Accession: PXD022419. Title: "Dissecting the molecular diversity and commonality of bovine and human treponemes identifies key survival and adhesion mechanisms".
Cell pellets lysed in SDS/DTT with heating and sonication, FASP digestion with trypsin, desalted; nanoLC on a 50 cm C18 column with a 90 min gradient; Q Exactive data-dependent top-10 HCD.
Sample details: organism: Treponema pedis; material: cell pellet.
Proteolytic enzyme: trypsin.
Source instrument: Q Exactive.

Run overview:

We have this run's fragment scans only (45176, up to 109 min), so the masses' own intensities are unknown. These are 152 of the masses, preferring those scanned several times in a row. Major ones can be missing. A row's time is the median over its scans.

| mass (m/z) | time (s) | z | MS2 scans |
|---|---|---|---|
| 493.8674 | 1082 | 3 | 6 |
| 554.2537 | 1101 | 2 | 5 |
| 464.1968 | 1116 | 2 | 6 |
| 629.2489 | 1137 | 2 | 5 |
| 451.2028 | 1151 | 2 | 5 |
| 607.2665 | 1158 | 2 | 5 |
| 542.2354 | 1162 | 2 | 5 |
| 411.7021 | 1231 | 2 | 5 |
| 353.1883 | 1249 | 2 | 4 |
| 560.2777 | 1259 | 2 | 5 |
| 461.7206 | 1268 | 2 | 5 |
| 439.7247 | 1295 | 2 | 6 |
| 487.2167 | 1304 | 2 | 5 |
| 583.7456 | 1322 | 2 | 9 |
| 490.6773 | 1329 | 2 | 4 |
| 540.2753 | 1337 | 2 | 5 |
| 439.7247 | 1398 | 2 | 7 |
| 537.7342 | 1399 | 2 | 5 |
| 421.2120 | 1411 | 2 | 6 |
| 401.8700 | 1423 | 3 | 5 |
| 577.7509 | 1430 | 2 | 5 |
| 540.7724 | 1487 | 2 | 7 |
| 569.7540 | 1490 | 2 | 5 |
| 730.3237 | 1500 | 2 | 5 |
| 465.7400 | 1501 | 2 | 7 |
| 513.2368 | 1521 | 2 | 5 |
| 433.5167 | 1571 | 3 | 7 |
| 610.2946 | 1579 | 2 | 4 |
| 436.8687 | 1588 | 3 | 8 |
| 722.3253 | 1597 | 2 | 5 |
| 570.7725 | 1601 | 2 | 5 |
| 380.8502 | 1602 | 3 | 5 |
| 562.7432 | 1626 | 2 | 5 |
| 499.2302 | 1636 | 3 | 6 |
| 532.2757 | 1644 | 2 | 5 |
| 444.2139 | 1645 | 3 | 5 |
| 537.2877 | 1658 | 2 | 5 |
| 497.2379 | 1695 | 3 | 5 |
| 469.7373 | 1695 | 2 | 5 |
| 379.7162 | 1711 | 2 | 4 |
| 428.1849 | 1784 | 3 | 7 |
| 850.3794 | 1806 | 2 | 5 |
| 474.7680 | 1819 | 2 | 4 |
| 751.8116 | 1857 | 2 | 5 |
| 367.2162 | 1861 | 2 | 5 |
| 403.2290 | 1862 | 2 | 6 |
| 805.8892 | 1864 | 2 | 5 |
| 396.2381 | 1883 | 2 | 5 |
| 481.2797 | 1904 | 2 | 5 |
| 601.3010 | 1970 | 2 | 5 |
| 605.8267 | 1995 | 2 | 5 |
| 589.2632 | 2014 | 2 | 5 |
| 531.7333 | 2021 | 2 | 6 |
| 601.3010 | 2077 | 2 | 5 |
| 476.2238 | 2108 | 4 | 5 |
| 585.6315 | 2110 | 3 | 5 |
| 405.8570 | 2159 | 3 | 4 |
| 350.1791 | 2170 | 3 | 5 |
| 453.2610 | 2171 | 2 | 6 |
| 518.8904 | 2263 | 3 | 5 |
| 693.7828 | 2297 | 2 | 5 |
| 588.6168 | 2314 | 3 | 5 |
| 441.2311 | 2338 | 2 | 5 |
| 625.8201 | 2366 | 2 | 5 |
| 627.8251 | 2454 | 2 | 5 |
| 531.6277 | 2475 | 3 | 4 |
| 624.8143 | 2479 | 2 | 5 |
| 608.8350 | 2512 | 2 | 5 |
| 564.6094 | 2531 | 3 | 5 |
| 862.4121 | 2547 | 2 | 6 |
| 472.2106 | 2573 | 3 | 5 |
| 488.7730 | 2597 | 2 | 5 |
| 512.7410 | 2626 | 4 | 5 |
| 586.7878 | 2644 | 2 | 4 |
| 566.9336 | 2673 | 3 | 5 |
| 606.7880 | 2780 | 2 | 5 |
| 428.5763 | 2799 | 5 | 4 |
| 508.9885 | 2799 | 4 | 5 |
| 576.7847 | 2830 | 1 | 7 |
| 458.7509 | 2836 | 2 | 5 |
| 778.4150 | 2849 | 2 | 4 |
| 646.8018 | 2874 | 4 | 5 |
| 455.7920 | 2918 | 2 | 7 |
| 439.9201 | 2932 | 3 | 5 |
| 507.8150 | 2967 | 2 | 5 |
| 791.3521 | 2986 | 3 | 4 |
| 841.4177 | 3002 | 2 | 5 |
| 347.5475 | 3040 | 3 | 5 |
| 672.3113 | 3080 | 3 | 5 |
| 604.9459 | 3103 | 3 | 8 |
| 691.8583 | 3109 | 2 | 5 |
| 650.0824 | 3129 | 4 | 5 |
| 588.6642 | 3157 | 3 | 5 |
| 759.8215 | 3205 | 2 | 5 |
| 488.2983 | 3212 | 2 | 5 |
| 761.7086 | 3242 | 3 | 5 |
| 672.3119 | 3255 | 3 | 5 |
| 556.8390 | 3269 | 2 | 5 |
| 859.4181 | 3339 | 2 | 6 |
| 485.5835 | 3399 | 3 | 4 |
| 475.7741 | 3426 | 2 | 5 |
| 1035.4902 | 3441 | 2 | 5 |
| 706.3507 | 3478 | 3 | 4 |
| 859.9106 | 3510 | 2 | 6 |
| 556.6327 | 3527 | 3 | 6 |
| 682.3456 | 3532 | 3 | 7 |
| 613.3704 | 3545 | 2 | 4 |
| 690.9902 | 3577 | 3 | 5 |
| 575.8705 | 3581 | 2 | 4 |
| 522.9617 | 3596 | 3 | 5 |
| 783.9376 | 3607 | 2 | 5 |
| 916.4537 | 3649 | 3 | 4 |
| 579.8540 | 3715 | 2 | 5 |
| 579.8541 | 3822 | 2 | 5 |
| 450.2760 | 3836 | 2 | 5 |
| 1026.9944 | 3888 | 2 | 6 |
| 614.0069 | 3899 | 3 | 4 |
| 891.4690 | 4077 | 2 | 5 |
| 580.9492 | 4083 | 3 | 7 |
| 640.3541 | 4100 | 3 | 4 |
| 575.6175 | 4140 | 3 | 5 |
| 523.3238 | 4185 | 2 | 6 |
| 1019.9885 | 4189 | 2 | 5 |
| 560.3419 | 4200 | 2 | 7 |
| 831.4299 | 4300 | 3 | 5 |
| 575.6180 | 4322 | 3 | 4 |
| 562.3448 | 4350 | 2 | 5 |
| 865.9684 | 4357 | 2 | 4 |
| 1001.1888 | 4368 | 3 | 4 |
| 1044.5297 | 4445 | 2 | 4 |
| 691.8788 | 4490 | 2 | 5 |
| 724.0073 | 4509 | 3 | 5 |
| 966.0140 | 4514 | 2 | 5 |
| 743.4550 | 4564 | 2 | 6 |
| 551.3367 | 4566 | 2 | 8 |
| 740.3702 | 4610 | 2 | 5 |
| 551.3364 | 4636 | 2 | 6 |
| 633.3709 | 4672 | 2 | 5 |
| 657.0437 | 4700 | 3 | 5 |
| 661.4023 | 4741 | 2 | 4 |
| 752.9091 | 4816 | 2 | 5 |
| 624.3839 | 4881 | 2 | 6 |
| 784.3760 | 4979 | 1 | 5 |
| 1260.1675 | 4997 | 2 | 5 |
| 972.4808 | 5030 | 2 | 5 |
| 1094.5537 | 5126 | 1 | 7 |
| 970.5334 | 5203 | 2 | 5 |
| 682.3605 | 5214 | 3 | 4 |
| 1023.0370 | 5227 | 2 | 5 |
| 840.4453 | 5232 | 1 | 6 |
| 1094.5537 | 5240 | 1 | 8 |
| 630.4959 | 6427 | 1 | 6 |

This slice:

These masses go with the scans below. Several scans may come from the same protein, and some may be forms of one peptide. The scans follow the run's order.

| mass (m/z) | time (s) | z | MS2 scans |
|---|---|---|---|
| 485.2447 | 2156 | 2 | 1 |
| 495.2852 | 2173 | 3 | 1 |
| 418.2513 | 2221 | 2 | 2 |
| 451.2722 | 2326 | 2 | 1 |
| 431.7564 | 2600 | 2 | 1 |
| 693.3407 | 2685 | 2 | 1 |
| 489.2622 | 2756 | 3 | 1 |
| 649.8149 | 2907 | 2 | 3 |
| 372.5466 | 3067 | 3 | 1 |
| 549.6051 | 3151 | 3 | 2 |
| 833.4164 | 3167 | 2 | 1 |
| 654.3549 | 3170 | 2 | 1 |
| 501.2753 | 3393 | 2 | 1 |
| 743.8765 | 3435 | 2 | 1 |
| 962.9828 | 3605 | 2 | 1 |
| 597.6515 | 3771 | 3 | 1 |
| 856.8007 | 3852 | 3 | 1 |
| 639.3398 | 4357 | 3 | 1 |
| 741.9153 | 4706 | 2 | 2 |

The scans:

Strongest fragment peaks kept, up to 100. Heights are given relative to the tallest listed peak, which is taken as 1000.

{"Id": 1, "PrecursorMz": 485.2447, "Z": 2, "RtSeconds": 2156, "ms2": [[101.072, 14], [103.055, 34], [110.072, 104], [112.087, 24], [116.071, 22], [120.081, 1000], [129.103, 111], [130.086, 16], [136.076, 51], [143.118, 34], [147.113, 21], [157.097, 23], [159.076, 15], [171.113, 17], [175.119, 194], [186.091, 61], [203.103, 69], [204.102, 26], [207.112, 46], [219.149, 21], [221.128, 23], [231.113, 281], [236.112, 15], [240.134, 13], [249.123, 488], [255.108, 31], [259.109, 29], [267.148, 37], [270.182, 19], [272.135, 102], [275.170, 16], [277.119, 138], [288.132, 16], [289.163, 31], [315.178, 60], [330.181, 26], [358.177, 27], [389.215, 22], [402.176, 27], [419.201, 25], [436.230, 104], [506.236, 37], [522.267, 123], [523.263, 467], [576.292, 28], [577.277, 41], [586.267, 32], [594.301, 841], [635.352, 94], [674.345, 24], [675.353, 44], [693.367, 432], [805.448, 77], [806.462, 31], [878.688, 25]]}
Annotation: y1 (175.12), y2 (289.16), y3 (436.23), y4 (523.26), y5 (594.30), y6 (693.37), b2 (277.12), y2-NH3 (272.14), y3-NH3 (419.20), y4-NH3 (506.24), y5-H2O (576.29), y5-NH3 (577.28), y6-H2O (675.35), b2-H2O (259.11), b3-H2O (358.18), a2 (249.12), VA-CO internal (143.12), AS internal (159.08), VA internal (171.11), immonium R-NH3 (112.09), immonium F (120.08)
Potential peptides:
1) EFVASFNR - 99%

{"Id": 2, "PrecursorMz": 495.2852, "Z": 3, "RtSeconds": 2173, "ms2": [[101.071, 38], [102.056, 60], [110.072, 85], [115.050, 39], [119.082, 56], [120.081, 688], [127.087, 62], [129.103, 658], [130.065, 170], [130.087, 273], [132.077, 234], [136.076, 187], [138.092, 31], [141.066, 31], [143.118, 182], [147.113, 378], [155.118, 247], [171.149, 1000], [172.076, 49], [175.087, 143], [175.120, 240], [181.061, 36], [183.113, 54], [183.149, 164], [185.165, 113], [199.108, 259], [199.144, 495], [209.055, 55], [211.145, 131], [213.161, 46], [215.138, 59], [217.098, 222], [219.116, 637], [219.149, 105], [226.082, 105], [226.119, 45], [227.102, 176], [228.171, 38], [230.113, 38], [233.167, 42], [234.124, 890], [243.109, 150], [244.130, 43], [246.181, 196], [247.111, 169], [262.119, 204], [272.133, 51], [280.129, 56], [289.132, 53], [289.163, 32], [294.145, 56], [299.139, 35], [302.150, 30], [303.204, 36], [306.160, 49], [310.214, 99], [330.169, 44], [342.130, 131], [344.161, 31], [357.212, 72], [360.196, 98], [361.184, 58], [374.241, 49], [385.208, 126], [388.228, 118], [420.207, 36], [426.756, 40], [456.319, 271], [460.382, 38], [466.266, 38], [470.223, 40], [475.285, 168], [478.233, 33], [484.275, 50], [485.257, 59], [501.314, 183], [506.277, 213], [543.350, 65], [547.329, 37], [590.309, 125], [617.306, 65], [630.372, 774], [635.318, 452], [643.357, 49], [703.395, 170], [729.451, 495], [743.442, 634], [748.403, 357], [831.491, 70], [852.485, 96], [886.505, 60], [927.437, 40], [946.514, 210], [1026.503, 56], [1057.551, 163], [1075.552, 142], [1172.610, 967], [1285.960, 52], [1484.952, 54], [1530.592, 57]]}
Annotation: y1 (147.11), y2 (246.18), y3 (303.20), y4 (374.24), y5 (475.29), y6 (590.31), y7 (703.40), y8 (831.49), y9 (946.51), y10 (1075.55), y11 (1172.61), y12++ (643.36), b2 (199.14), y1-H2O (129.10), y1-NH3 (130.09), y2-H2O (228.17), y4-NH3 (357.21), y10-H2O (1057.55), a2 (171.15), TAG internal (230.11), VLP internal (310.21), PED internal (342.13), PEDK internal (470.22), immonium E (102.06)
Potential peptides:
1) VVLPEDKLDTAGVK - 99%
Probably co-isolated: M(ox)VLEIVNR, charge 2, m/z 495.28; its peaks: y1 (175.12), b2 (247.11), y2 (289.16), b3 (360.20), y3 (388.23), y4 (501.31), y6 (743.44)

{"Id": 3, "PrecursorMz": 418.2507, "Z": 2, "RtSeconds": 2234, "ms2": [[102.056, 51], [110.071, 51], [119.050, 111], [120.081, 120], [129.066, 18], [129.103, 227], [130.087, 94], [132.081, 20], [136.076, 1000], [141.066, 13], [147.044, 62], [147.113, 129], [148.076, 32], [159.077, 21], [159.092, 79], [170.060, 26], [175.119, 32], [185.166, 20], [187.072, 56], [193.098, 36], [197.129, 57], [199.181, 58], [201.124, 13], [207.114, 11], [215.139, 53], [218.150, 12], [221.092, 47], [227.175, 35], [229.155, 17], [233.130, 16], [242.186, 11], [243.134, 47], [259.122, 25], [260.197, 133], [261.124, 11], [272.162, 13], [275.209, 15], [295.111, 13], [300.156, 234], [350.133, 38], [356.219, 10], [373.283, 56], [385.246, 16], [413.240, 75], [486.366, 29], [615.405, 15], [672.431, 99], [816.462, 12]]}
Annotation: y1 (147.11), y2 (260.20), y3 (373.28), y4 (486.37), y5 (615.41), y6 (672.43), b2 (221.09), b3 (350.13), y1-H2O (129.10), y1-NH3 (130.09), y2-H2O (242.19), a2 (193.10), GE-CO internal (159.08), GE internal (187.07), II-CO internal (199.18), EI-CO internal (215.14), II internal (227.18), EI internal (243.13), GEI internal (300.16), EII internal (356.22), GEII internal (413.24), immonium E (102.06), immonium Y (136.08)
Potential peptides:
1) YGEIILK - 99%

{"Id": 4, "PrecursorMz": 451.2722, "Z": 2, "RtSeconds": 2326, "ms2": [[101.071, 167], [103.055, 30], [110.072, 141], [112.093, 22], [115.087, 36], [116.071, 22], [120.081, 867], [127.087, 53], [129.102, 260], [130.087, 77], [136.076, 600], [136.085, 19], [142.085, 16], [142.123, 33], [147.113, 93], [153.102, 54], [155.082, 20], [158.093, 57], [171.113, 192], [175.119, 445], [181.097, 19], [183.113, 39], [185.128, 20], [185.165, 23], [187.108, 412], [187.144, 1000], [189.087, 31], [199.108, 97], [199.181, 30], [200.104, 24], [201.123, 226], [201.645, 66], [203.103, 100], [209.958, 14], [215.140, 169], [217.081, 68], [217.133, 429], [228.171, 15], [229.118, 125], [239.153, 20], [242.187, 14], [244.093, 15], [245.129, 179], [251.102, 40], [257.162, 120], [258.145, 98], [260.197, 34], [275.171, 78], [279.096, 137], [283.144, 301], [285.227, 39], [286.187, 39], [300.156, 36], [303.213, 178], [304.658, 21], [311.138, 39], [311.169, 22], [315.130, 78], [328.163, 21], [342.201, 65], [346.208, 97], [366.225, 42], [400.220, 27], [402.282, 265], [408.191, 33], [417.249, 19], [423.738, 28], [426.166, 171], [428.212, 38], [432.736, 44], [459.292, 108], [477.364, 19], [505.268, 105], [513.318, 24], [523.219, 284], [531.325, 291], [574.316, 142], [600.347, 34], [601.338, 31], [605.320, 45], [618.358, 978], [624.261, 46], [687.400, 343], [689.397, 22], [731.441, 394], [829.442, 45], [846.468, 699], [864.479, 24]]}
Annotation: y1 (147.11), y2 (275.17), y3 (346.21), y4 (459.29), y5 (574.32), y6 (687.40), b2 (215.14), y1-H2O (129.10), y1-NH3 (130.09), y2-H2O (257.16), y2-NH3 (258.15), a2 (187.14), immonium Q (101.07)
Potential peptides:
1) TLIDLAQK - 99%
Probably co-isolated: TPFYDISEVKR, charge 3, m/z 452.24; its peaks: y1 (175.12), b2 (199.11), y2 (303.21), y3 (402.28), y4 (531.33), y5 (618.36), y6 (731.44), y7 (846.47)

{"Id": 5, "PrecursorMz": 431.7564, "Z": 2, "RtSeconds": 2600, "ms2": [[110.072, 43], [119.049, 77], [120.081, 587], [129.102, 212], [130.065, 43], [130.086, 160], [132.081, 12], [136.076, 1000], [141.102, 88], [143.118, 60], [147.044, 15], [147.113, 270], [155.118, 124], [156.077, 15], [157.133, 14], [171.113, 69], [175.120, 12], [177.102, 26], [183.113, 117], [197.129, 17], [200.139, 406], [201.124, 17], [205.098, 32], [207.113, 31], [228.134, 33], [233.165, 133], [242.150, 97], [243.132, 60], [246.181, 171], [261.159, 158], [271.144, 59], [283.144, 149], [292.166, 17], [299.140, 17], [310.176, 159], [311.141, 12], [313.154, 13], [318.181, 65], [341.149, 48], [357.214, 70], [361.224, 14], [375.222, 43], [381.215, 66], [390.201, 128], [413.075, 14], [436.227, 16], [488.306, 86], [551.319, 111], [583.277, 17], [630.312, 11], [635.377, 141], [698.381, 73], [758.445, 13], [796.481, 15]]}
Annotation: y1 (147.11), y2 (246.18), y3 (375.22), y4 (488.31), y5 (635.38), b2 (228.13), y1-H2O (129.10), y1-NH3 (130.09), y3-H2O (357.21), b6-H2O (698.38), a2 (200.14), FLE internal (390.20), immonium F (120.08)
Potential peptides:
1) NIFLEVK - 85%

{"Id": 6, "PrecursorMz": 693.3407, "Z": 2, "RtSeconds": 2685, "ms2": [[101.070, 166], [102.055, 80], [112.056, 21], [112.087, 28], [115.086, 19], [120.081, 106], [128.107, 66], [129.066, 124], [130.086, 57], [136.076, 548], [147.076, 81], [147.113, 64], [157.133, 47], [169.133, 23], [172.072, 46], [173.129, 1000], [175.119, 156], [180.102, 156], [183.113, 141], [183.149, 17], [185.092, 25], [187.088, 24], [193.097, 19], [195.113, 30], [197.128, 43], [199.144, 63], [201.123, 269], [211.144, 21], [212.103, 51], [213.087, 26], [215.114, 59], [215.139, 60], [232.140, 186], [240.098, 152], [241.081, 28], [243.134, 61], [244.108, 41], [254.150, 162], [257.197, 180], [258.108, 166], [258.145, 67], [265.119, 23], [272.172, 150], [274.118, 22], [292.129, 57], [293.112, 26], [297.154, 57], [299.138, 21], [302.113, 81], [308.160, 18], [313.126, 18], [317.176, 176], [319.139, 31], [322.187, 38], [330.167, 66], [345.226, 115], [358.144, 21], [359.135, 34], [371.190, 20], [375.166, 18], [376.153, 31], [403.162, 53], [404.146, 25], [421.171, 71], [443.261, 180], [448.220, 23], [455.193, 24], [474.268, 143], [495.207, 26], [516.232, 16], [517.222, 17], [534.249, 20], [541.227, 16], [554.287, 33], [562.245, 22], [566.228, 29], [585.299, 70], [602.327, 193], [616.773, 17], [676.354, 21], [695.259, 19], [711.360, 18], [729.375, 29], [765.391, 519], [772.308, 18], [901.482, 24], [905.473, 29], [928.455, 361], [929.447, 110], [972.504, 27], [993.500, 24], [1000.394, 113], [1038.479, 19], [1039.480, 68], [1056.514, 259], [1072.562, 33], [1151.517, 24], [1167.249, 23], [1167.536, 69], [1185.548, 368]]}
Annotation: y1 (175.12), y2 (232.14), y3 (345.23), y4 (474.27), y5 (602.33), y6 (765.39), y7 (928.46), y8 (1056.51), y9 (1185.55), b2 (201.12), b3 (330.17), y2-NH3 (215.11), y5-NH3 (585.30), y8-NH3 (1039.48), y9-H2O (1167.54), b2-H2O (183.11), a2 (173.13), IE-CO internal (215.14), EQ-H2O internal (240.10), IE internal (243.13), EQ internal (258.11), QY internal (292.13), EQY-H2O internal (403.16), EQY internal (421.17), QYY internal (455.19), immonium Q (101.07), immonium E (102.06), immonium R-NH3 (112.09), immonium Y (136.08)
Potential peptides:
1) SIEQYYQEIGR - 98%

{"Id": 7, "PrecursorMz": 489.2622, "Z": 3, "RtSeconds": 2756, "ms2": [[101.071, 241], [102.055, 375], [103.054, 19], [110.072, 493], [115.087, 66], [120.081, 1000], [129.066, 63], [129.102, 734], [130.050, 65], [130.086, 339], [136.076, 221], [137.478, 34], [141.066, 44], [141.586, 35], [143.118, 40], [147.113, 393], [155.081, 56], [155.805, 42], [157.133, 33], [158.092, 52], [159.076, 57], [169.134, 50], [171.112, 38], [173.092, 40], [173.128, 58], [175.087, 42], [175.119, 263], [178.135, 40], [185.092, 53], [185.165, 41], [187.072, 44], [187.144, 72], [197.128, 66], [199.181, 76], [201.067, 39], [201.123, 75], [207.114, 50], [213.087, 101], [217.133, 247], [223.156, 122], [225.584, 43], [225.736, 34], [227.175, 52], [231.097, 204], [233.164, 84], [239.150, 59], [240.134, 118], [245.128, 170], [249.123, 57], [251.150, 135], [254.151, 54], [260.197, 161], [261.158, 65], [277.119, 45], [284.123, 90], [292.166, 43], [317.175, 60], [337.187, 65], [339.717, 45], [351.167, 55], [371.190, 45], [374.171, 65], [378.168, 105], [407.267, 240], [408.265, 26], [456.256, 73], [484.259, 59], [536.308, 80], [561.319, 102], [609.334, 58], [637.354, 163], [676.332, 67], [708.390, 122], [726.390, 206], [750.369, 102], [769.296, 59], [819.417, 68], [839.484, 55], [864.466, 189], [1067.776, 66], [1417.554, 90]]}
Annotation: y1 (147.11), y2 (260.20), y3 (407.27), y4 (536.31), y5 (637.35), y6 (708.39), b4++ (251.15), y1-H2O (129.10), y1-NH3 (130.09), y7-NH3 (819.42), b2-H2O (239.15), b2-NH3 (240.13), b3-NH3 (337.19), b4-NH3 (484.26), a1 (101.07), PFE internal (374.17), TEF internal (378.17), immonium E (102.06), immonium F (120.08)
Potential peptides:
1) QKPFEQATEFLK - 99%

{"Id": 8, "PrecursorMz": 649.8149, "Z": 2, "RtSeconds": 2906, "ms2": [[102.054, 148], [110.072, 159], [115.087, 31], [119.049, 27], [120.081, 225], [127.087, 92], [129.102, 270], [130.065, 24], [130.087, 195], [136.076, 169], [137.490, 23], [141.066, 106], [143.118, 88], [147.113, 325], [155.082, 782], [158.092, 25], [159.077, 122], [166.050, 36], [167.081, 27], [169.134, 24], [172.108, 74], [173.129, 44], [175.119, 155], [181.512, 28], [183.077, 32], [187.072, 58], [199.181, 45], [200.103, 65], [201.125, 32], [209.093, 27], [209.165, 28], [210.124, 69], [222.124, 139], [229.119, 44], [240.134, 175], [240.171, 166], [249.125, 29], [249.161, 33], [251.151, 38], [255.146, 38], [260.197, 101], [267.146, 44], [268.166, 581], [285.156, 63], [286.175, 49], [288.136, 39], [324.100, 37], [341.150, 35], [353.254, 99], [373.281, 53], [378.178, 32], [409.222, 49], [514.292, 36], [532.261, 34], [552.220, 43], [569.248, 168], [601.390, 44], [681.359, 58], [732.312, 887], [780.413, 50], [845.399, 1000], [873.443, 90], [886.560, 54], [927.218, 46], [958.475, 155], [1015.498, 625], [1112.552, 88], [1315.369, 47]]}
Annotation: y1 (175.12), y3 (409.22), y4 (569.25), y5 (732.31), y6 (845.40), y7 (958.48), y8 (1015.50), y9 (1112.55), b2 (187.07), b4 (341.15), y1-NH3 (158.09), y4-NH3 (552.22), a2 (159.08), PG-CO internal (127.09), PG internal (155.08), PGI internal (268.17), YC(cam) internal (324.10), immonium E (102.05), immonium F (120.08), immonium Y (136.08)
Potential peptides:
1) GEPGIIYC(cam)FSR - 99%

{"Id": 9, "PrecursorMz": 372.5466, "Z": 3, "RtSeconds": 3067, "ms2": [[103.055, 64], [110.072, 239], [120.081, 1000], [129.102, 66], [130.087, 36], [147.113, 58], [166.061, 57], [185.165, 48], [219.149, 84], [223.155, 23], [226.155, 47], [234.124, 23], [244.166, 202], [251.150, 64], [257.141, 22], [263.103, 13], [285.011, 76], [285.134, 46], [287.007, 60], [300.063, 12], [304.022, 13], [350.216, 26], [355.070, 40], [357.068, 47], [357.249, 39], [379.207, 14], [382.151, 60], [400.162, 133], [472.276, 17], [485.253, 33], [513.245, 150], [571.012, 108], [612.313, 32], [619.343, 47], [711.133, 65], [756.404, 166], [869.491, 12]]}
Annotation: y1 (147.11), y2 (244.17), y3 (357.25), y4 (472.28), y5 (619.34), y6 (756.40), y7 (869.49), y1-H2O (129.10), y1-NH3 (130.09), y2-H2O (226.16), a2 (219.15), IH-CO internal (223.16), IH internal (251.15), HF-CO internal (257.14), FD internal (263.10), HF internal (285.13), VIH internal (350.22), HFD internal (400.16), IHFD internal (513.25), immonium H (110.07), immonium F (120.08)
Potential peptides:
1) FVIHFDLPK - 99%

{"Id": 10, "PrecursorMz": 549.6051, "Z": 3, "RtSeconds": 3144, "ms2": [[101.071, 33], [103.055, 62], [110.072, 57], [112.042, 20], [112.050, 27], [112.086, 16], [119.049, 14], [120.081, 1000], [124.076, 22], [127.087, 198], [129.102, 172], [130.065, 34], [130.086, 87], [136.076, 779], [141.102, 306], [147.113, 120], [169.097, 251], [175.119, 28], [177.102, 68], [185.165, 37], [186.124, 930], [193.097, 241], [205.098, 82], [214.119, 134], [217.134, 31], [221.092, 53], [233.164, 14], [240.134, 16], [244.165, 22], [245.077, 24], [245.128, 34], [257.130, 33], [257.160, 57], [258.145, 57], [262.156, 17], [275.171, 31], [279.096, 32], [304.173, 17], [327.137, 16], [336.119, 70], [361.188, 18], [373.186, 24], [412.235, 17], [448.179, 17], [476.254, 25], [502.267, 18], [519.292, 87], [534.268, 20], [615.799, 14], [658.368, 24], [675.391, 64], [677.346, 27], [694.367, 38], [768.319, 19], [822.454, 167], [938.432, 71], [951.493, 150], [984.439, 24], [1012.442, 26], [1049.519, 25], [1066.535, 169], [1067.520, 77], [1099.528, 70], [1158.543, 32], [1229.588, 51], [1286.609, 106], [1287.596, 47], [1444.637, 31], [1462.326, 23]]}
Annotation: y1 (147.11), y2 (275.17), y4 (519.29), y5 (675.39), y6 (822.45), y7 (951.49), y7++ (476.25), y8 (1066.54), y9 (1229.59), y10 (1286.61), b2 (214.12), b3 (361.19), y1-H2O (129.10), y1-NH3 (130.09), y2-H2O (257.16), y2-NH3 (258.15), y4-NH3 (502.27), y5-NH3 (658.37), y8-NH3 (1049.52), a2 (186.12), FG-CO internal (177.10), GY-CO internal (193.10), FG internal (205.10), PF-CO internal (217.13), GY internal (221.09), DE internal (245.08), PF internal (245.13), YD internal (279.10), GYD internal (336.12), PFQ internal (373.19), immonium Q (101.07), immonium R-NH3 (112.09), immonium F (120.08), immonium Y (136.08)
Potential peptides:
1) NVFGYDEFRPFQK - 99%

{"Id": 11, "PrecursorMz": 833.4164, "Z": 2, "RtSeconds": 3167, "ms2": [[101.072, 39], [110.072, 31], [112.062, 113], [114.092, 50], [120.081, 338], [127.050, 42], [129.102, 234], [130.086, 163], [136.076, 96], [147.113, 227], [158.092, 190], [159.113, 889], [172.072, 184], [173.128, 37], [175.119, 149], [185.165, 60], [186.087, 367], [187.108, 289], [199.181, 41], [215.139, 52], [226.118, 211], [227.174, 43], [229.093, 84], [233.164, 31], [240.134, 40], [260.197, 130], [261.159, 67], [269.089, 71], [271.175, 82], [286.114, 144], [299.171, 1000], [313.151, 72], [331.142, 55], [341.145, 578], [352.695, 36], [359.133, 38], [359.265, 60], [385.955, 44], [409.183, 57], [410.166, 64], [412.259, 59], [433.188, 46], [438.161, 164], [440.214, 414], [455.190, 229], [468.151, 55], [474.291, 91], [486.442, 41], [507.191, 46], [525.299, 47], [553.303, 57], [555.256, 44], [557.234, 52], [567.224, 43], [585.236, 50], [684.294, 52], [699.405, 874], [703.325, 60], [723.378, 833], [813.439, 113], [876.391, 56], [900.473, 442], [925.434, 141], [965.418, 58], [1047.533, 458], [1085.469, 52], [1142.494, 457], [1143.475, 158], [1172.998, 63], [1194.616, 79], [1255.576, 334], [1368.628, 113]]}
Annotation: y1 (147.11), y2 (260.20), y3 (359.27), y4 (474.29), y6 (699.41), y7 (813.44), y8 (900.47), y9 (1047.53), y10 (1194.62), b2 (187.11), y1-H2O (129.10), y1-NH3 (130.09), b3-H2O (226.12), b4-NH3 (341.15), b5-NH3 (455.19), a2 (159.11), GN internal (172.07), NN internal (229.09), GNN internal (286.11), PQDV internal (440.21), immonium Q (101.07), immonium F (120.08)
Potential peptides:
1) SVGNNFFSNPQDVLK - 99%

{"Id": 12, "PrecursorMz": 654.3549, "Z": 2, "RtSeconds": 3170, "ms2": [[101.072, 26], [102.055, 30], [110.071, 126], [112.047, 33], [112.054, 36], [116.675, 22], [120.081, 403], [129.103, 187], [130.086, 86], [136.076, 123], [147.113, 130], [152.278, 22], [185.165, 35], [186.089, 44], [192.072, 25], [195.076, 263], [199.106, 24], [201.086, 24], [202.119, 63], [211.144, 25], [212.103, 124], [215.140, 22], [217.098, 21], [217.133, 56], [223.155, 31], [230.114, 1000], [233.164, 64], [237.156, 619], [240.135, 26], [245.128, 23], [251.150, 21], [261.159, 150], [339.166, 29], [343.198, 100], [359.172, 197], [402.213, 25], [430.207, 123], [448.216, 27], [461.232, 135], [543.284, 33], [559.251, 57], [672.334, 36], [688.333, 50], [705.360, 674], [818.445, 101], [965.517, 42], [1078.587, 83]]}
Annotation: y1 (147.11), y4 (461.23), y6 (705.36), y7 (818.45), y8 (965.52), y9 (1078.59), b2 (230.11), b3 (343.20), y1-H2O (129.10), y1-NH3 (130.09), y6-NH3 (688.33), b2-H2O (212.10), a2 (202.12), NA internal (186.09), AE internal (201.09), LP internal (211.14), PF-CO internal (217.13), IF-CO internal (233.16), PF internal (245.13), IF internal (261.16), PFN internal (359.17), PFNA internal (430.21), PFNAE internal (559.25), immonium Q (101.07), immonium E (102.06), immonium F (120.08)
Potential peptides:
1) TQIFLPFNAEK - 99%

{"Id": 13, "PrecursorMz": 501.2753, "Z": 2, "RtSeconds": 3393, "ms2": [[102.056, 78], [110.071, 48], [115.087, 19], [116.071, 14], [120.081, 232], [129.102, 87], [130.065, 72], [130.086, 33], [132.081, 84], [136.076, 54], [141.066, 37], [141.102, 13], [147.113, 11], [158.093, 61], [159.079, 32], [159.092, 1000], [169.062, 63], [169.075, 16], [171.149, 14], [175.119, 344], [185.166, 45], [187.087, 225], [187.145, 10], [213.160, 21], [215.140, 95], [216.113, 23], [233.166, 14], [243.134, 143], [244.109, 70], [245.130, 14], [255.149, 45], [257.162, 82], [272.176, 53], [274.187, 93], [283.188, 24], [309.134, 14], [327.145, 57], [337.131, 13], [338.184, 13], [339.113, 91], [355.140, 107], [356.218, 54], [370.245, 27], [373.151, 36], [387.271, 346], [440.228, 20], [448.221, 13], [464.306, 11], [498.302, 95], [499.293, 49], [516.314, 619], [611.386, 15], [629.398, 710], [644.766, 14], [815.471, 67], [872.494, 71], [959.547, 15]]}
Annotation: y1 (175.12), y2 (274.19), y3 (387.27), y4 (516.31), y5 (629.40), y6 (815.47), y7 (872.49), b3 (373.15), y1-NH3 (158.09), y2-NH3 (257.16), y3-NH3 (370.25), y4-H2O (498.30), y4-NH3 (499.29), y5-H2O (611.39), b2-H2O (169.06), b3-H2O (355.14), a1 (102.06), LV-CO internal (185.17), LV internal (213.16), LE-CO internal (215.14), GW-CO internal (216.11), LE internal (243.13), GW internal (244.11), LEL internal (356.22), immonium W (159.09)
Potential peptides:
1) EGWLELVR - 99%

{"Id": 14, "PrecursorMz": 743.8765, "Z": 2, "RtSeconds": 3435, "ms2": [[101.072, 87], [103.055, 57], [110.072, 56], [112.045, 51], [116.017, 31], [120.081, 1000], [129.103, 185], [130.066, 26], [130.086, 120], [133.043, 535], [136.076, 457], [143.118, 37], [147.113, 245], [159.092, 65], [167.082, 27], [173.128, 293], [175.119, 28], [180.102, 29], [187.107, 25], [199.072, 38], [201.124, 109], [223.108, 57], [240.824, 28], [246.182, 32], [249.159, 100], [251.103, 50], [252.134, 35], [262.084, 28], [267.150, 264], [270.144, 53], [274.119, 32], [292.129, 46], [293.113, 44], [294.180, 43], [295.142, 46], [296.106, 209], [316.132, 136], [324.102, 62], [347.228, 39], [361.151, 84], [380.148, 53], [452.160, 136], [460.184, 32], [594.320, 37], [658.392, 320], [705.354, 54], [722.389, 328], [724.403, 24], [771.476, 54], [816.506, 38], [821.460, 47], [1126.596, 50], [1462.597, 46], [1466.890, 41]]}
Annotation: y1 (147.11), y2 (294.18), y6 (722.39), y9 (1126.60), b2 (201.12), b3 (361.15), y1-H2O (129.10), y1-NH3 (130.09), y6-CH4SO (658.39), y6-NH3 (705.35), y7-CH4SO (771.48), a2 (173.13), LC(cam) internal (274.12), YQ internal (292.13), C(cam)Y-CO internal (296.11), PAM(ox) internal (316.13), C(cam)Y internal (324.10), C(cam)YQ internal (452.16), immonium Q (101.07), immonium F (120.08), immonium C(cam) (133.04), immonium Y (136.08)
Potential peptides:
1) SLC(cam)YQIPAM(ox)LFK - 60%

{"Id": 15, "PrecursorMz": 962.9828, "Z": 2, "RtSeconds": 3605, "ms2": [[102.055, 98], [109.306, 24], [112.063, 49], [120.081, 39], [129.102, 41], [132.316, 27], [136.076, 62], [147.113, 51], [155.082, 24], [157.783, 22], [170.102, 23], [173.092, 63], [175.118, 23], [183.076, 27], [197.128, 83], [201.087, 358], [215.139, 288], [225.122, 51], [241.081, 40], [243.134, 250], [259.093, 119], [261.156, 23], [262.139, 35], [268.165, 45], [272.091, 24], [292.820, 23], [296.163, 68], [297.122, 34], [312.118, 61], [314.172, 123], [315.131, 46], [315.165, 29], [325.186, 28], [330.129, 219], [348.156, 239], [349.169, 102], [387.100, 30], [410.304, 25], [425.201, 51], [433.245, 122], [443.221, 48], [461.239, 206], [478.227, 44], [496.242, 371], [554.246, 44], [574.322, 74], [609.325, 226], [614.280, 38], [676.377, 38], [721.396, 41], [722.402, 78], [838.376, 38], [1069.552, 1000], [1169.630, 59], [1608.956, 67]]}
Annotation: y1 (147.11), y2 (262.14), y3 (349.17), y4 (496.24), y5 (609.33), y6 (722.40), y9 (1069.55), b2 (243.13), b3 (314.17), b4 (443.22), y1-H2O (129.10), y4-H2O (478.23), b2-H2O (225.12), b3-H2O (296.16), b4-H2O (425.20), b5-H2O (554.25), a1 (102.06), a2 (215.14), AE-CO internal (173.09), AE-H2O internal (183.08), VP internal (197.13), AE internal (201.09), EE-H2O internal (241.08), EE internal (259.09), AEE-H2O internal (312.12), EAN internal (315.13), AEE internal (330.13), PSY internal (348.16), PSYI internal (461.24), PSYII internal (574.32), PSYIIF internal (721.40), immonium F (120.08), immonium Y (136.08)
Potential peptides:
1) ELAEEANVPSYIIFSDK - 99%

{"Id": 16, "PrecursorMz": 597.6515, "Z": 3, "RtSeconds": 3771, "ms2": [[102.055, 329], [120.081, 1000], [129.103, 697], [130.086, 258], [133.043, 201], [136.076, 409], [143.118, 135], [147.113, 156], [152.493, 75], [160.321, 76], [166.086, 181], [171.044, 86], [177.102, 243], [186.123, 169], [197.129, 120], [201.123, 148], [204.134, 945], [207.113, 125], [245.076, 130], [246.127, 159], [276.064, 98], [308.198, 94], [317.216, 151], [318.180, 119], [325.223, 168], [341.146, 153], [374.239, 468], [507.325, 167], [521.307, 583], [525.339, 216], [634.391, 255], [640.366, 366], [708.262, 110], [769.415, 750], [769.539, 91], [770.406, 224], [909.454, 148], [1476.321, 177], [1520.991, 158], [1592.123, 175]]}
Annotation: y1 (147.11), y2 (204.13), y3 (317.22), y4 (374.24), y5 (521.31), y6 (634.39), y8 (909.45), b3 (325.22), b5 (525.34), b6 (640.37), b7 (769.42), y1-H2O (129.10), y1-NH3 (130.09), y2-H2O (186.12), b3-NH3 (308.20), b5-H2O (507.33), PV internal (197.13), SI internal (201.12), DE internal (245.08), DC(cam) internal (276.06), IFG internal (318.18), immonium E (102.06), immonium F (120.08), immonium C(cam) (133.04)
Potential peptides:
1) KPVSIDELDC(cam)IFGIGK - 99%

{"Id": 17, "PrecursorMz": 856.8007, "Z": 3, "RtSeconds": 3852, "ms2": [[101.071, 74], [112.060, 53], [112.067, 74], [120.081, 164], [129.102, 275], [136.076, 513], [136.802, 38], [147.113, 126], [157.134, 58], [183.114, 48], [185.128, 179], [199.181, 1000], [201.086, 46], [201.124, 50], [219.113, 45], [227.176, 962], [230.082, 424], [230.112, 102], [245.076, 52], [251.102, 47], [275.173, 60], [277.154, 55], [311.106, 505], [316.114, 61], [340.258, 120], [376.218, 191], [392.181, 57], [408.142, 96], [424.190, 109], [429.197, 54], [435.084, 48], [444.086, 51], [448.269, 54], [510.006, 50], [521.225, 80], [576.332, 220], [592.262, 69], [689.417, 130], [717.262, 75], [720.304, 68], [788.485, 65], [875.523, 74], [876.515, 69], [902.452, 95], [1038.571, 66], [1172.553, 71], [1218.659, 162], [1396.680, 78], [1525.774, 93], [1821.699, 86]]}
Annotation: y1 (147.11), y2 (275.17), y3 (376.22), y5 (576.33), y6 (689.42), y7 (788.49), y8 (875.52), y9 (1038.57), y12 (1396.68), b2 (227.18), b3 (340.26), y1-H2O (129.10), a2 (199.18), LA-CO internal (157.13), LS-H2O internal (183.11), LA internal (185.13), AE internal (201.09), LS internal (201.12), TQ internal (230.11), ED internal (245.08), YS internal (251.10), YL internal (277.15), AED internal (316.11), DYL internal (392.18), LAED internal (429.20), EDYL internal (521.23), immonium Q (101.07), immonium Y (136.08)
Potential peptides:
1) ILLAEDYLIKDENYSVLSLTQK - 99%

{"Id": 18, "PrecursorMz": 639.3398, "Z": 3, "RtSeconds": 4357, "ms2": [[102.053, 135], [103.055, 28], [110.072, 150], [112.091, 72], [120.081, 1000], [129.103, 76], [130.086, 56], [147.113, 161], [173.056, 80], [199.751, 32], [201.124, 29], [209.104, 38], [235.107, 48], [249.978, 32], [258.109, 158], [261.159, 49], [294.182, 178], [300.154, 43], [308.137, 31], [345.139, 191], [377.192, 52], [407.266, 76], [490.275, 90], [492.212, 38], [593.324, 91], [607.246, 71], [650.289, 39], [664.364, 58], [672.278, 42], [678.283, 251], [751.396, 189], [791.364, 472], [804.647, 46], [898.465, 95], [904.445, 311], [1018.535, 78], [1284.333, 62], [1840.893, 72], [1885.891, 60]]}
Annotation: y1 (147.11), y2 (294.18), y3 (407.27), y5 (593.32), y6 (664.36), y7 (751.40), y8 (898.47), b2 (173.06), b6 (607.25), b7 (678.28), b8 (791.36), b9 (904.45), y1-H2O (129.10), y1-NH3 (130.09), a7 (650.29), AH internal (209.10), FS internal (235.11), AAD internal (258.11), LF internal (261.16), ADI internal (300.15), SAAD internal (345.14), PAHA internal (377.19), PAHAL internal (490.28), immonium E (102.05), immonium H (110.07), immonium F (120.08)
Potential peptides:
1) DGEPAHALLLFSAADIFK at M+1 - 99%

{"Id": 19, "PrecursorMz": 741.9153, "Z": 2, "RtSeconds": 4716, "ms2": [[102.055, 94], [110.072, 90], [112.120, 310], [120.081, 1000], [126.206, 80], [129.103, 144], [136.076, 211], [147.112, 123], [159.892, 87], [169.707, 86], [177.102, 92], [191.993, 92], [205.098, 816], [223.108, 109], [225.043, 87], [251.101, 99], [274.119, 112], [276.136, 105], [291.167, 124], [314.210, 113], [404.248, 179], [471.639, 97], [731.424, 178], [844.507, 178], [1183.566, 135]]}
Annotation: y1 (147.11), y3 (291.17), y4 (404.25), y7 (731.42), y8 (844.51), b2 (205.10), b3 (276.14), y1-H2O (129.10), a2 (177.10), SY-CO internal (223.11), SY internal (251.10), immonium F (120.08), immonium Y (136.08)
Potential peptides:
1) FGASYIIDVLLGSK - 99%

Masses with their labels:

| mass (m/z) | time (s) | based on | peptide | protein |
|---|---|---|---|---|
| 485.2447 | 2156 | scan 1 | EFVASFNR | recQ |
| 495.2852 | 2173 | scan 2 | VVLPEDKLDTAGVK | recQ |
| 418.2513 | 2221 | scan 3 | YGEIILK | recQ |
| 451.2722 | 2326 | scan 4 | TLIDLAQK | recQ |
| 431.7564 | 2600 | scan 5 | NIFLEVK | recQ |
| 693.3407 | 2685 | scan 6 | SIEQYYQEIGR | recQ |
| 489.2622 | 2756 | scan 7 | QKPFEQATEFLK | recQ |
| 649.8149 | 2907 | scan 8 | GEPGIIYC(cam)FSR | recQ |
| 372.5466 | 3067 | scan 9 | FVIHFDLPK | recQ |
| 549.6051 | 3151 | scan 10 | NVFGYDEFRPFQK | recQ |
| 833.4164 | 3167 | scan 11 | SVGNNFFSNPQDVLK | recQ |
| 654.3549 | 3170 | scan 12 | TQIFLPFNAEK | recQ |
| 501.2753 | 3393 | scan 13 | EGWLELVR | recQ |
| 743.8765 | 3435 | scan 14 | SLC(cam)YQIPAM(ox)LFK (uncertain) | recQ, if the peptide is right |
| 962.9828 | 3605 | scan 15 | ELAEEANVPSYIIFSDK | recQ |
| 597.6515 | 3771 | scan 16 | KPVSIDELDC(cam)IFGIGK | recQ |
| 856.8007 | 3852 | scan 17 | ILLAEDYLIKDENYSVLSLTQK | recQ |
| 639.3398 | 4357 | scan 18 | DGEPAHALLLFSAADIFK at M+1 | recQ |
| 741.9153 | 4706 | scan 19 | FGASYIIDVLLGSK | recQ |

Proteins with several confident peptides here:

- Scans 1, 2, 3, 4, 5, 6, 7, 8, 9, 10, 11, 12, 13, 15, 16, 17, 18 and 19: 18 peptides of DNA helicase RecQ (recQ, S6A2D8, Treponema pedis). These scans cover residues 6-33, 205-212, 214-220, 223-234, 238-248, 309-328, 332-349, 440-453, 477-506, 515-525, 541-554, 565-605 and 611-617 of its 625 residues. Scan 14 may belong here too.